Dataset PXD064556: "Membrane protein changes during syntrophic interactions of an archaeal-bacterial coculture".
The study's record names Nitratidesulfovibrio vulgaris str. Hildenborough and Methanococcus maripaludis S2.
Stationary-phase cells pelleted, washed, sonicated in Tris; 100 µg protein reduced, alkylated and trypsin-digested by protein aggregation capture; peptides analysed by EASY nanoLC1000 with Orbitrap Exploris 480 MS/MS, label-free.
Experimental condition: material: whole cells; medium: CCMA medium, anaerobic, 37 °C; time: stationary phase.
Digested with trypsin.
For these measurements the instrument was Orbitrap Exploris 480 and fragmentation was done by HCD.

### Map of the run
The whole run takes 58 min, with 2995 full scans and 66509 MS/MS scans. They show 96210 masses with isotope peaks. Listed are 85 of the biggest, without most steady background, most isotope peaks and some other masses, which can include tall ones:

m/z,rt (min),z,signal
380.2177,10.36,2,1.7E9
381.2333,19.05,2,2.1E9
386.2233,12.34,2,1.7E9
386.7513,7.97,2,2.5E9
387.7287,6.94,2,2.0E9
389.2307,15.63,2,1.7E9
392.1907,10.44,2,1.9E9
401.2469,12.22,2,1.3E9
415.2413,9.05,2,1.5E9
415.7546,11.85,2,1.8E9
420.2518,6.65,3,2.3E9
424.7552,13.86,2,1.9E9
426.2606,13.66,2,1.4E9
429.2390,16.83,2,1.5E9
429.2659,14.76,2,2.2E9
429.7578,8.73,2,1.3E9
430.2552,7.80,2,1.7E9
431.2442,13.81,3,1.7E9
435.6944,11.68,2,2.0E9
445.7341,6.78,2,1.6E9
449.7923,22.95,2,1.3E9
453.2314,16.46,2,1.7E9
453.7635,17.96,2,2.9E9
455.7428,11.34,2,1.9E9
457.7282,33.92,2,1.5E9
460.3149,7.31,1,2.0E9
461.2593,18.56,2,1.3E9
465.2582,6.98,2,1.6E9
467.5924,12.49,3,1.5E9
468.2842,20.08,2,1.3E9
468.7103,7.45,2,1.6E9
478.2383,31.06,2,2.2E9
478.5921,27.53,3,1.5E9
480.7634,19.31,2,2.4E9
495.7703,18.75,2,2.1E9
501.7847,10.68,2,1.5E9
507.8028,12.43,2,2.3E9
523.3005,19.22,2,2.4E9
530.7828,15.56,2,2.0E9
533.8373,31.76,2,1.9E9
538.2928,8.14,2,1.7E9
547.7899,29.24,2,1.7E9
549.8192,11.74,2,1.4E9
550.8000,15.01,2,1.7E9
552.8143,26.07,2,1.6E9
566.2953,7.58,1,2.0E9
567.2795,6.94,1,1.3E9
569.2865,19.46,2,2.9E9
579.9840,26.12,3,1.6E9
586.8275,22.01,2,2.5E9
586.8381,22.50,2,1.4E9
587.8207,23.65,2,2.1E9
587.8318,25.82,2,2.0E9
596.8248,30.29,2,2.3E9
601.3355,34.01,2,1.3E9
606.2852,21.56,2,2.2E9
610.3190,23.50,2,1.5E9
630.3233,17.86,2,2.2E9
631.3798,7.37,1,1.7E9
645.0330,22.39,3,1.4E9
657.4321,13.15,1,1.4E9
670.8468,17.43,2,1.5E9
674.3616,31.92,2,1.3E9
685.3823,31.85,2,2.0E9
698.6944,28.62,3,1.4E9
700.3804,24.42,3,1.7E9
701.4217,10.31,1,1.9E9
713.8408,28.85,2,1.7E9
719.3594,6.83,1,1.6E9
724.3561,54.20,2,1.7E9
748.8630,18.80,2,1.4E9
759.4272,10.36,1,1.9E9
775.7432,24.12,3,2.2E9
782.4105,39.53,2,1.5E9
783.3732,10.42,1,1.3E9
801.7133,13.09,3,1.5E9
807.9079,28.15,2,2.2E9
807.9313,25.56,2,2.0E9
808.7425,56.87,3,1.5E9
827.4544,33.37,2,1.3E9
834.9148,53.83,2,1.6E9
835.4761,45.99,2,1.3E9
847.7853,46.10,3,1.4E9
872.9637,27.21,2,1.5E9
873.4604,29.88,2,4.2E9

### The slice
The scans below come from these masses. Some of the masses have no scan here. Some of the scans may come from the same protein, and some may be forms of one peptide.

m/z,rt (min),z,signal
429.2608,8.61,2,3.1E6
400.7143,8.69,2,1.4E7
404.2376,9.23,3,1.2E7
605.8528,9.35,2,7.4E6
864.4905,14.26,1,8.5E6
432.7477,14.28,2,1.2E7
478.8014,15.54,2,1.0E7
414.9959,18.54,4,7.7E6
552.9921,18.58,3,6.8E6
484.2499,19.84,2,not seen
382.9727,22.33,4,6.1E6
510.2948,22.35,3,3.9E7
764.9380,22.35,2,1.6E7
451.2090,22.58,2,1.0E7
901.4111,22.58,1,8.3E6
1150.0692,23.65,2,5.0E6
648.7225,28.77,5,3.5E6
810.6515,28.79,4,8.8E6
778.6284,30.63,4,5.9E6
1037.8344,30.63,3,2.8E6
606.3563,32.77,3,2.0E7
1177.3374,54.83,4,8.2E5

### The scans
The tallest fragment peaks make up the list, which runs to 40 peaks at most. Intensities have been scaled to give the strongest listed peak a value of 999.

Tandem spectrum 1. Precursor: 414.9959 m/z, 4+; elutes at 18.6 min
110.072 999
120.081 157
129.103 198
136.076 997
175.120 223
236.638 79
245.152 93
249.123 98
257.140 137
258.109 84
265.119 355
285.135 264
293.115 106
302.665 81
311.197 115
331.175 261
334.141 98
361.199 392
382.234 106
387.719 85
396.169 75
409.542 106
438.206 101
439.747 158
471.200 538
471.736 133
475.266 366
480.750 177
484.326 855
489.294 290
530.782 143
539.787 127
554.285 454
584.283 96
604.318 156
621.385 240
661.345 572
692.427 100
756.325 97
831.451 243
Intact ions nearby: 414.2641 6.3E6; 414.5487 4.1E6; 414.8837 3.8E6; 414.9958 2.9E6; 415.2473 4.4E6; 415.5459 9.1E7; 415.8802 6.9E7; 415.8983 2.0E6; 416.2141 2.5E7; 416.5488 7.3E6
What each peak is: 110.072 imm(H); 175.120 y1
Top candidate: KLLLHAHEIENLAR (tentative)
From: SsrA-binding protein (smpB, Q72DV1, Nitratidesulfovibrio vulgaris), if the peptide is right
Probable second peptide in the scan: HFEGLGDKWR (3+), giving 285.135 b2; 361.199 y2; 471.200 b4; 489.294 y3; 584.283 b5; 604.318 y4; 661.345 y5; 831.451 y7

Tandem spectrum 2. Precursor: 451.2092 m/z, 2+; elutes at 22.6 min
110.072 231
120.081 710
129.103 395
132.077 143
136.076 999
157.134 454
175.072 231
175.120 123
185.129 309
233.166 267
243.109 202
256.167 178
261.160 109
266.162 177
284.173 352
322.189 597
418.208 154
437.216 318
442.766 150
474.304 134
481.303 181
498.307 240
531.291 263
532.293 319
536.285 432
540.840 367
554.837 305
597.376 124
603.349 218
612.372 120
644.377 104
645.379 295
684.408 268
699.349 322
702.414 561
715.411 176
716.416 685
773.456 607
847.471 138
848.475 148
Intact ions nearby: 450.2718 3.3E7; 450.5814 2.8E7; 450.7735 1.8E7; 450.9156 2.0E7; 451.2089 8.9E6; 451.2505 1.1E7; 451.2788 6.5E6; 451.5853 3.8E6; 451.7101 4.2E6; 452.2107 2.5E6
What each peak is: 120.081 imm(F); 136.076 imm(Y); 175.072 a2; 175.120 y1; 322.189 y2; 437.216 y3; 536.285 y4; 699.349 y5
Top candidate: DSYVDFR (confident)
From: SsrA-binding protein (smpB, Q72DV1, Nitratidesulfovibrio vulgaris)
Probable second peptide in the scan: ALALIEGRG (2+), giving 185.129 b2; 256.167 b3; 418.208 y4; 531.291 y5; 644.377 y6; 715.411 y7

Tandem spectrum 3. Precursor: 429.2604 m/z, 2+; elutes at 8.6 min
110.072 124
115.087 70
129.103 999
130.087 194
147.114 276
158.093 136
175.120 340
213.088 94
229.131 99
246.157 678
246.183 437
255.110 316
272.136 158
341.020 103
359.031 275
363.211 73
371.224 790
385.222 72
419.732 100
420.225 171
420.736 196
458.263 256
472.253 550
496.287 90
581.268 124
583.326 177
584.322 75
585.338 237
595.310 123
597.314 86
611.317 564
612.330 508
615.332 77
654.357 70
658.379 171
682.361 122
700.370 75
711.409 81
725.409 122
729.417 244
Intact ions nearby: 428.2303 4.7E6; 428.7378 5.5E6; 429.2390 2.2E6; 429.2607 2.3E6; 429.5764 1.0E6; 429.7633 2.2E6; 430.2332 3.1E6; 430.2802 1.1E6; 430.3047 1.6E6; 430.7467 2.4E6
What each peak is: 129.103 y1-H2O; 130.087 y1-NH3; 147.114 y1; 246.183 y2; 458.263 y4; 595.310 b6-NH3; 658.379 y6; 711.409 b7; 729.417 y7
Top candidate: KATVPDVK (confident)
From: Acetyltransferase, GNAT family (DVU_1587, Q72BP7, Nitratidesulfovibrio vulgaris)
Probable second peptide in the scan: DRLPEAR (2+), giving 175.120 y1; 246.157 y2; 272.136 b2; 385.222 b3; 472.253 y4; 585.338 y5; 611.317 b5

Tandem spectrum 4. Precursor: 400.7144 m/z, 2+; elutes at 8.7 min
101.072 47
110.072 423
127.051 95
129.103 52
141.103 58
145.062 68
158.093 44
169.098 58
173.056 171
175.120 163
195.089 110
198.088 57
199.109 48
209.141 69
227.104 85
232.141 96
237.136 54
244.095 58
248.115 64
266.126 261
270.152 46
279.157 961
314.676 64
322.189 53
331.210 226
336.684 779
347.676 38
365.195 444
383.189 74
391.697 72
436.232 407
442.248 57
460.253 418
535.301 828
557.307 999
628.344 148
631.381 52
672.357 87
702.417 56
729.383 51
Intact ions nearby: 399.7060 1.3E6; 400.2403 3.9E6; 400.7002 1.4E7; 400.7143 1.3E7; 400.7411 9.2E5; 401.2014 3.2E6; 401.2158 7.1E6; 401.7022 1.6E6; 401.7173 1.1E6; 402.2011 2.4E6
What each peak is: 101.072 a2; 110.072 imm(H); 158.093 y1-NH3; 175.120 y1; 195.089 int. GH; 209.141 int. HV-CO; 237.136 int. HV; 248.115 b3-H2O; 266.126 b3; 322.189 y2; 336.684 y5^2; 365.195 b4; 436.232 y3; 535.301 y4; 672.357 y5; 729.383 y6
Top candidate: AGHVNFR (confident)
From: SsrA-binding protein (smpB, Q72DV1, Nitratidesulfovibrio vulgaris)
Probable second peptide in the scan: GDAPEVGR (2+), giving 173.056 b2; 232.141 y2; 244.095 b3; 331.210 y3; 460.253 y4; 557.307 y5; 628.344 y6

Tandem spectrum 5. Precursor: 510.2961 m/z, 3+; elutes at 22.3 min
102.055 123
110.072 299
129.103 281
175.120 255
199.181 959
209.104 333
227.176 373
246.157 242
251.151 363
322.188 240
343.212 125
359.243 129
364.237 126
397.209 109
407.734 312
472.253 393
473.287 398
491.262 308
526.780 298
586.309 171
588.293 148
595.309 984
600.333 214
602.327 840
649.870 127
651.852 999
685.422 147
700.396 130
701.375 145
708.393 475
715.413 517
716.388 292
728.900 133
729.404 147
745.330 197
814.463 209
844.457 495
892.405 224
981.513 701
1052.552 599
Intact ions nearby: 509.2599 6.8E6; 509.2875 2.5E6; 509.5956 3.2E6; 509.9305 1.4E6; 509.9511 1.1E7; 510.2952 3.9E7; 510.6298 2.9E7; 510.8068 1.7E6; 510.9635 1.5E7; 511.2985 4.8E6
What each peak is: 102.055 imm(E); 110.072 imm(H); 175.120 y1; 199.181 a2; 209.104 int. HA; 227.176 b2; 246.157 y2; 251.151 int. LH; 322.188 int. LHA; 343.212 b6^2; 359.243 y3; 364.237 int. LLH; 397.209 y10^3; 407.734 b7^2; 473.287 y4; 491.262 y8^2; 526.780 y9^2; 586.309 y10-H2O^2; 595.309 y10^2; 602.327 y5; 651.852 y11^2; 685.422 b6; 708.393 y12^2; 715.413 y6; 814.463 b7; 844.457 y7; 981.513 y8; 1052.552 y9
Top candidate: LLLHAHEIENLAR (confident)
From: SsrA-binding protein (smpB, Q72DV1, Nitratidesulfovibrio vulgaris)

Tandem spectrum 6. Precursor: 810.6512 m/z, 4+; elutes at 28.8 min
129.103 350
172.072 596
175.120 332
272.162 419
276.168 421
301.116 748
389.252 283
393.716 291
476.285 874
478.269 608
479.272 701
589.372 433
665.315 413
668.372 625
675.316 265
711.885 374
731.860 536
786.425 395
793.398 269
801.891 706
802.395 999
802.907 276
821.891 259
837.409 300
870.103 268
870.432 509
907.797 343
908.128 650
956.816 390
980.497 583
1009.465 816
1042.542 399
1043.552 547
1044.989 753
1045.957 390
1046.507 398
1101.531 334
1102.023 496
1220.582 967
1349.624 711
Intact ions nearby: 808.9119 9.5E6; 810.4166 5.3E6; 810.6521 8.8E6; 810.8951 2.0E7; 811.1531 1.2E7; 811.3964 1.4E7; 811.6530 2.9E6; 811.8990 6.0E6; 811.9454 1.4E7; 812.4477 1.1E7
What each peak is: 129.103 y1-H2O; 172.072 b2; 301.116 b3; 393.716 y6^2; 786.425 y6; 821.891 y14^2; 870.103 y23^3; 870.432 y23^3 iso1; 907.797 y24^3; 908.128 y24^3 iso1; 956.816 y25^3; 980.497 y26^3; 1009.465 y17^2; 1044.989 y18^2; 1101.531 b21^2; 1220.582 y10-NH3
Top candidate: NGEAFLVGLHIAPYDNAGYAQHDPDRDRK (fairly confident)
From: SsrA-binding protein (smpB, Q72DV1, Nitratidesulfovibrio vulgaris)

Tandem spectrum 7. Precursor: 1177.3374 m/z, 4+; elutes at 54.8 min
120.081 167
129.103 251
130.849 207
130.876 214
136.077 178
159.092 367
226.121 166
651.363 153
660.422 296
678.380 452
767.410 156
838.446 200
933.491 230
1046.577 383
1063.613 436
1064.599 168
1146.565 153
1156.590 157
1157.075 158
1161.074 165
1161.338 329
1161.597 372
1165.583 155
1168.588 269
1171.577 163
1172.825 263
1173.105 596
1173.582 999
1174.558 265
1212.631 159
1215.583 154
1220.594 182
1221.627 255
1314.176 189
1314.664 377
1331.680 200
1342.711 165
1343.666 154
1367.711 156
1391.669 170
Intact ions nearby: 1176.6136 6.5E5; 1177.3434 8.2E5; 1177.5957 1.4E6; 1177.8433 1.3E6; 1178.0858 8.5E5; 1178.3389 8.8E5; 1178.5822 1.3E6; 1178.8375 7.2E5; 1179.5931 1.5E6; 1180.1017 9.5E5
What each peak is: no ion series assigned
Top candidate: no reliable match

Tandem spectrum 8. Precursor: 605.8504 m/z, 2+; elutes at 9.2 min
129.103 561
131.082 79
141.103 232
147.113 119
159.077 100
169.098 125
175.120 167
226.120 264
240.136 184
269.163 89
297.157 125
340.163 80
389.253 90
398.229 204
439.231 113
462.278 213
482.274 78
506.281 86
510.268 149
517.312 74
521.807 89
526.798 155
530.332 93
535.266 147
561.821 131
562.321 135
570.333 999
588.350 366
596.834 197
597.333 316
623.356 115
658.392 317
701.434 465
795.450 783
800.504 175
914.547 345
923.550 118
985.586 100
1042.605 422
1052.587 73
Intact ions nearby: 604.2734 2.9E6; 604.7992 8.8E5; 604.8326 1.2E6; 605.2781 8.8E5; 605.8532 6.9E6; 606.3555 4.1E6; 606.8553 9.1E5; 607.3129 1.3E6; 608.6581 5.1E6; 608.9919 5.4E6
What each peak is: 129.103 y1-H2O; 141.103 a2; 147.113 y1; 169.098 b2; 226.120 b3; 269.163 a4; 297.157 b4; 340.163 int. PGAN; 389.253 y3; 439.231 int. PGANV; 482.274 a6; 510.268 b6; 517.312 y4; 521.807 y10^2; 561.821 y11-NH3^2; 562.321 y11-NH3^2 iso1; 570.333 y11^2; 588.350 y5; 597.333 prec-NH3^2; 623.356 b7; 701.434 y6; 800.504 y7; 914.547 y8; 985.586 y9; 1042.605 y10
Top candidate: APGANVIAQNKK (confident)
From: SsrA-binding protein (smpB, Q72DV1, Nitratidesulfovibrio vulgaris)

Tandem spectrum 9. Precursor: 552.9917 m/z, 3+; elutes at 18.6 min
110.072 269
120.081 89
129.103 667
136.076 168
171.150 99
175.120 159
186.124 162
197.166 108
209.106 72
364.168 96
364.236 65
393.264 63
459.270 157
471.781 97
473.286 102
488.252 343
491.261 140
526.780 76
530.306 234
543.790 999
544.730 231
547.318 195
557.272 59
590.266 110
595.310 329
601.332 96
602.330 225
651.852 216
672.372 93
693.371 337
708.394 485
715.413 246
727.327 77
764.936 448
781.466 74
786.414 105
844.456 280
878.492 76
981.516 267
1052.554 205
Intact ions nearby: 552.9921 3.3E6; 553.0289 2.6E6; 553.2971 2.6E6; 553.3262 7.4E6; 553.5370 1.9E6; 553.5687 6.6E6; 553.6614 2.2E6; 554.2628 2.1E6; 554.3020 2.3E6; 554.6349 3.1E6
Against scan 5, this peptide measures about 128.09 Da heavier. Recurring here: scan 5's y7, y8, y8^2, y9, y9^2, y10^2, y11^2 and y12^2. Shifted by that mass, divided by the ion's charge: that scan's b7^2 to 471.781 (b8^2 here).
What each peak is: 110.072 imm(H); 175.120 y1; 209.106 int. HA; 364.236 int. LLH; 471.781 b8^2; 473.286 y4; 491.261 y8^2; 526.780 y9^2; 547.318 prec-NH3^3; 595.310 y10^2; 602.330 y5; 651.852 y11^2; 708.394 y12^2; 715.413 y6; 764.936 y13^2; 844.456 y7; 981.516 y8; 1052.554 y9
Top candidate: KLLLHAHEIENLAR (confident)
From: SsrA-binding protein (smpB, Q72DV1, Nitratidesulfovibrio vulgaris)

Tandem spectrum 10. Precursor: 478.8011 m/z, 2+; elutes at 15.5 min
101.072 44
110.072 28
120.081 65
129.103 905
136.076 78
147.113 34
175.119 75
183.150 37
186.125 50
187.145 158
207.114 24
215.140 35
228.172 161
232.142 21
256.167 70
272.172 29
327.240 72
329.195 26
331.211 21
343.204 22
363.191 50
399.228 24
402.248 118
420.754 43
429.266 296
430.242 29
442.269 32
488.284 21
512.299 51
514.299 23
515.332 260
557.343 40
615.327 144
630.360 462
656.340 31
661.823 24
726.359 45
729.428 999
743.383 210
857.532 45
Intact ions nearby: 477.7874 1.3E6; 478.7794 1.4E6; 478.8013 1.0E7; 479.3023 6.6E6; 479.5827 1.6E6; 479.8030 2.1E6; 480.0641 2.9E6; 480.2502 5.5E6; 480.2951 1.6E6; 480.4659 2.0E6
What each peak is: 175.119 y1; 228.172 b2; 232.142 y2; 327.240 b3; 331.211 y3; 399.228 int. VDIA; 402.248 y4; 420.754 y8-NH3^2; 429.266 y8^2; 442.269 b4; 515.332 y5; 630.360 y6; 729.428 y7; 857.532 y8
Top candidate: VKVDIAVGR (confident)
From: SsrA-binding protein (smpB, Q72DV1, Nitratidesulfovibrio vulgaris)

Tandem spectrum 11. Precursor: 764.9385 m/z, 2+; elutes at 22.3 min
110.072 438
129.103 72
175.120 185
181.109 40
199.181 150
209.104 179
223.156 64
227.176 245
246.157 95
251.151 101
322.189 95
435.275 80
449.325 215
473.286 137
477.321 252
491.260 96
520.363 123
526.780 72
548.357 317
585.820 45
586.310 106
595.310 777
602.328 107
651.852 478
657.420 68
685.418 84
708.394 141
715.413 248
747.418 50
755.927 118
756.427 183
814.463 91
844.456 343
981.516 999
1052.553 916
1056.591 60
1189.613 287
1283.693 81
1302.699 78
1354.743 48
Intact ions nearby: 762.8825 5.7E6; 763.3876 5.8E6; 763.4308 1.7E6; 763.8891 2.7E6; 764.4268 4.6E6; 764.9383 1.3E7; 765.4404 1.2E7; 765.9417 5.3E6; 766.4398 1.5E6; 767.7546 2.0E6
Same neutral mass as scan 5, at another charge and at about the same time. Recurring here: scan 5's y7, y8, y8^2, y9, y9^2, y10^2, y11^2 and y12^2.
What each peak is: 110.072 imm(H); 175.120 y1; 181.109 int. HA-CO; 199.181 a2; 209.104 int. HA; 223.156 int. LH-CO; 227.176 b2; 246.157 y2; 251.151 int. LH; 322.189 int. LHA; 435.275 int. LLHA; 449.325 a4; 473.286 y4; 477.321 b4; 491.260 y8^2; 520.363 a5; 526.780 y9^2; 548.357 b5; 585.820 b10^2; 586.310 y10-H2O^2; 595.310 y10^2; 602.328 y5; 651.852 y11^2; 657.420 a6; 685.418 b6; 708.394 y12^2; 715.413 y6; 755.927 prec-H2O^2; 756.427 prec-NH3^2; 814.463 b7; 844.456 y7; 981.516 y8; 1052.553 y9; 1056.591 b9; 1189.613 y10; 1302.699 y11; 1354.743 b12
Top candidate: LLLHAHEIENLAR (confident)
From: SsrA-binding protein (smpB, Q72DV1, Nitratidesulfovibrio vulgaris)

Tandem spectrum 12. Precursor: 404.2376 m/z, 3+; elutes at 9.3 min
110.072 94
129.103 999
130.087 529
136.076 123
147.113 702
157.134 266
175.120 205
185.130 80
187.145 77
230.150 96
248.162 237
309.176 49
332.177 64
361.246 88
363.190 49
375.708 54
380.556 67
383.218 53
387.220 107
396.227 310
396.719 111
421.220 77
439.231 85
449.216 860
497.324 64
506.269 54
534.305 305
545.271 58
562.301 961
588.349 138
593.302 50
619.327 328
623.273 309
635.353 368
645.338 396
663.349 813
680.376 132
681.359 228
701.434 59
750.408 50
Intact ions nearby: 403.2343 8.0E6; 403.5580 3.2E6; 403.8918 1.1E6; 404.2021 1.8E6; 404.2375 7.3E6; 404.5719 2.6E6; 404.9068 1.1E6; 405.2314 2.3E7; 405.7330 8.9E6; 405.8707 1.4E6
Same neutral mass as scan 8, at another charge and at about the same time. The peaks in common include that scan's y1, y5 and y6.
What each peak is: 129.103 y1-H2O; 130.087 y1-NH3; 147.113 y1; 380.556 y11^3; 588.349 y5; 701.434 y6
Top candidate: APGANVIAQNKK (fairly confident)
From: SsrA-binding protein (smpB, Q72DV1, Nitratidesulfovibrio vulgaris)

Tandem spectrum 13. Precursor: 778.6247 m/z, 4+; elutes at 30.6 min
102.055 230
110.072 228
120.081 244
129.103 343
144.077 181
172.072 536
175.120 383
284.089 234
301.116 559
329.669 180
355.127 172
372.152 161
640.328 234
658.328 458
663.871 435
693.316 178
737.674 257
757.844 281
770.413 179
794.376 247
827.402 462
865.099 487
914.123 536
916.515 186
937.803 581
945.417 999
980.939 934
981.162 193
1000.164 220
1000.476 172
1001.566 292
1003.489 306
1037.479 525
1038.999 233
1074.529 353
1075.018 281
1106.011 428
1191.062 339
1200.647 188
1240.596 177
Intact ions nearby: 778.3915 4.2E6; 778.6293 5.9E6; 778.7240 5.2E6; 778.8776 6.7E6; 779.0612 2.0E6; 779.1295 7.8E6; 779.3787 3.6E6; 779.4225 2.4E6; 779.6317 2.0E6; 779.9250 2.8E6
Against scan 6, the neutral mass is about 128.11 Da lighter. Shared peaks include that scan's b2 and b3. Moved by the same mass, divided by the ion's charge: that scan's y6 to 658.328 (y5 here), y6^2 to 329.669 (y5^2 here), y14^2 to 757.844 (y13^2 here), y17^2 to 945.417 (y16^2 here), y18^2 to 980.939 (y17^2 here).
What each peak is: 102.055 imm(E); 110.072 imm(H); 120.081 imm(F); 144.077 a2; 172.072 b2; 175.120 y1; 284.089 b3-NH3; 301.116 b3; 329.669 y5^2; 355.127 b4-NH3; 372.152 b4; 658.328 y5; 737.674 y19^3; 757.844 y13^2; 794.376 y21^3; 827.402 y22^3; 865.099 y23^3; 914.123 y24^3; 937.803 y25^3; 945.417 y16^2; 980.939 y17^2; 1037.479 y18^2; 1106.011 y19^2; 1191.062 y21^2; 1240.596 y22^2
Top candidate: NGEAFLVGLHIAPYDNAGYAQHDPDRDR (fairly confident)
From: SsrA-binding protein (smpB, Q72DV1, Nitratidesulfovibrio vulgaris)

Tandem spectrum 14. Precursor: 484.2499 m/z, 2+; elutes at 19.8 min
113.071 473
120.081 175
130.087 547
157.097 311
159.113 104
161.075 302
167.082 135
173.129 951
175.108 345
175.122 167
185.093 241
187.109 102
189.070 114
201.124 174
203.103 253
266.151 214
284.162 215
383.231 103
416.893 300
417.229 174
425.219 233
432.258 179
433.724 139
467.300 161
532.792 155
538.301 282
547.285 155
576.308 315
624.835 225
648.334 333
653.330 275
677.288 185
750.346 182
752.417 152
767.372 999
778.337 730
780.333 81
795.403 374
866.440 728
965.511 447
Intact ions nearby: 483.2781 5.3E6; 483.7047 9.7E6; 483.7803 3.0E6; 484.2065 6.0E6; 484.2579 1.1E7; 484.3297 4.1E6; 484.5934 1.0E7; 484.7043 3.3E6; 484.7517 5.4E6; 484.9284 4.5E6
What each peak is: 173.129 a2; 175.122 y1; 201.124 b2; 425.219 y3; 538.301 y4; 653.330 y5; 750.346 y6-NH3; 767.372 y6
Top candidate: SLNDLYSR (confident)
From: Acetyltransferase, GNAT family (DVU_1587, Q72BP7, Nitratidesulfovibrio vulgaris)
Probable second peptide in the scan: TTPSVVAFTDKER (3+), giving 203.103 b2; 432.258 y3; 547.285 y4; 648.334 y5; 795.403 y6; 866.440 y7; 965.511 y8

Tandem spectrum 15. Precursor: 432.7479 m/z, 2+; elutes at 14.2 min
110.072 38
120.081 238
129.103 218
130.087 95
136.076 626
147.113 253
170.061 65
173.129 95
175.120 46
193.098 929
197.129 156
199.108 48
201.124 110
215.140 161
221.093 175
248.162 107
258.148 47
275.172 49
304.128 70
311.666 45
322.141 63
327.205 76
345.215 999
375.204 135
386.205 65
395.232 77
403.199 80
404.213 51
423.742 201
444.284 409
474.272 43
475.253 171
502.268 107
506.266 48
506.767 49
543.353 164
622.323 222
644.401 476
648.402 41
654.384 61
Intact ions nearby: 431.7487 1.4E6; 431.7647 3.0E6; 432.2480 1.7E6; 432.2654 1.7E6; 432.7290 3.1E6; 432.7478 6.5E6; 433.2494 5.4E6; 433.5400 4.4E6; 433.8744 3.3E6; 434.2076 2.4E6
What each peak is: 129.103 y1-H2O; 130.087 y1-NH3; 136.076 imm(Y); 147.113 y1; 173.129 int. TV-CO; 193.098 a2; 197.129 int. VP; 199.108 int. PT; 201.124 int. TV; 221.093 b2; 248.162 y2; 304.128 b3-H2O; 322.141 b3; 327.205 y3-H2O; 345.215 y3; 395.232 y7-H2O^2; 403.199 b4-H2O; 423.742 prec-H2O^2; 444.284 y4; 502.268 b5-H2O; 543.353 y5; 644.401 y6
Top candidate: GYTVVPTK (confident)
From: SsrA-binding protein (smpB, Q72DV1, Nitratidesulfovibrio vulgaris)

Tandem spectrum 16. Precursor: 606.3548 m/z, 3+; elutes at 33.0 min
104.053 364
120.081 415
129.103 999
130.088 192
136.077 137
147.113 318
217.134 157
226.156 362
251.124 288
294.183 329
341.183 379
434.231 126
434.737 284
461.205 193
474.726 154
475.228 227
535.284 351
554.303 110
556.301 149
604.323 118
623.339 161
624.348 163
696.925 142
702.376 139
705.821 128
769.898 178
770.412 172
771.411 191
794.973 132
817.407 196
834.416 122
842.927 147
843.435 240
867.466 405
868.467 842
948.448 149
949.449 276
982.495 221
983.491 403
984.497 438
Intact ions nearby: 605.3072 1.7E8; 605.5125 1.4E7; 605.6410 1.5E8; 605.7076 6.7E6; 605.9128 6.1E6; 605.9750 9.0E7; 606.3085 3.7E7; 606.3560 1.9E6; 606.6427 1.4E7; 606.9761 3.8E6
What each peak is: no ion series assigned
Top candidate: no peptide assigned

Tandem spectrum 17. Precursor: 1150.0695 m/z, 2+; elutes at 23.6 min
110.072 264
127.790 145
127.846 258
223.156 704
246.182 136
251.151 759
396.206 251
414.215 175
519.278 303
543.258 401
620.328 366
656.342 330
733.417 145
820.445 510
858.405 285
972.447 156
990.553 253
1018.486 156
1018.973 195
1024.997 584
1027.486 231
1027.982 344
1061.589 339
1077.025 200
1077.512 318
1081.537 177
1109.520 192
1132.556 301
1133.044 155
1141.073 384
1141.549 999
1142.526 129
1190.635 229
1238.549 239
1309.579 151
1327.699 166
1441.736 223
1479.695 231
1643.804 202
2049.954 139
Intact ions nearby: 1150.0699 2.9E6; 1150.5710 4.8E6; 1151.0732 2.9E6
What each peak is: 110.072 imm(H); 223.156 a2; 246.182 y2; 251.151 b2; 396.206 b3-H2O; 414.215 b3; 519.278 y5; 543.258 b4; 620.328 y6; 656.342 b5; 733.417 y7; 820.445 y8; 858.405 b7; 972.447 b8; 990.553 y10; 1018.486 b19-H2O^2; 1018.973 b19-NH3^2; 1024.997 y19^2; 1027.486 b19^2; 1027.982 b19^2 iso1; 1061.589 y11; 1077.025 b20^2; 1081.537 y20^2; 1109.520 b9; 1141.073 prec-H2O^2; 1141.549 prec-NH3^2; 1190.635 y12; 1238.549 b10; 1309.579 b11; 1327.699 y13; 1441.736 y14; 1479.695 b13; 1643.804 y16
Top candidate: HIYELSDNHEAGISLTGSEVK (confident)
From: SsrA-binding protein (smpB, Q72DV1, Nitratidesulfovibrio vulgaris)

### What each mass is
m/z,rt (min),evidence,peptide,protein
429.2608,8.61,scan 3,KATVPDVK,"Acetyltransferase, GNAT family (Q72BP7)"
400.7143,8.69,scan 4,AGHVNFR,smpB
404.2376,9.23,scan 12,APGANVIAQNKK,smpB
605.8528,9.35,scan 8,APGANVIAQNKK,smpB
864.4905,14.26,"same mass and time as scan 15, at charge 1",GYTVVPTK,smpB
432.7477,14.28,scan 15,GYTVVPTK,smpB
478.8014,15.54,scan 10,VKVDIAVGR,smpB
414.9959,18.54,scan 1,KLLLHAHEIENLAR (uncertain),"smpB, if the peptide is right"
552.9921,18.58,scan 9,KLLLHAHEIENLAR,smpB
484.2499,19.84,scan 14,SLNDLYSR,"Acetyltransferase, GNAT family (Q72BP7)"
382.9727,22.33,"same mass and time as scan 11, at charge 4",LLLHAHEIENLAR,smpB
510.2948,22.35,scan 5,LLLHAHEIENLAR,smpB
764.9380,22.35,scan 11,LLLHAHEIENLAR,smpB
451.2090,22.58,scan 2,DSYVDFR,smpB
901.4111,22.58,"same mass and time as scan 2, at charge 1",DSYVDFR,smpB
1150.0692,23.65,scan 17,HIYELSDNHEAGISLTGSEVK,smpB
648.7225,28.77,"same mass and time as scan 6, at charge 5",NGEAFLVGLHIAPYDNAGYAQHDPDRDRK,smpB
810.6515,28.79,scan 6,NGEAFLVGLHIAPYDNAGYAQHDPDRDRK,smpB
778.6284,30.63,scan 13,NGEAFLVGLHIAPYDNAGYAQHDPDRDR,smpB
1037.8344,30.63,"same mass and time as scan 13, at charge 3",NGEAFLVGLHIAPYDNAGYAQHDPDRDR,smpB
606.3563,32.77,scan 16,unlabelled,-
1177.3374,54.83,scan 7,unlabelled,-

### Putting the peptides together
- Scans 2, 4, 5, 6, 8, 9, 10, 11, 12, 13, 15 and 17: 10 peptides of SsrA-binding protein (smpB, Q72DV1, Nitratidesulfovibrio vulgaris). These scans cover residues 5-16, 19-39, 43-98, 104-111 and 119-127 of its 154 residues. Scan 1 may belong here too.
- Scans 3 and 14: 2 peptides of Acetyltransferase, GNAT family (DVU_1587, Q72BP7, Nitratidesulfovibrio vulgaris). These scans cover residues 7-14 and 33-40 of its 154 residues.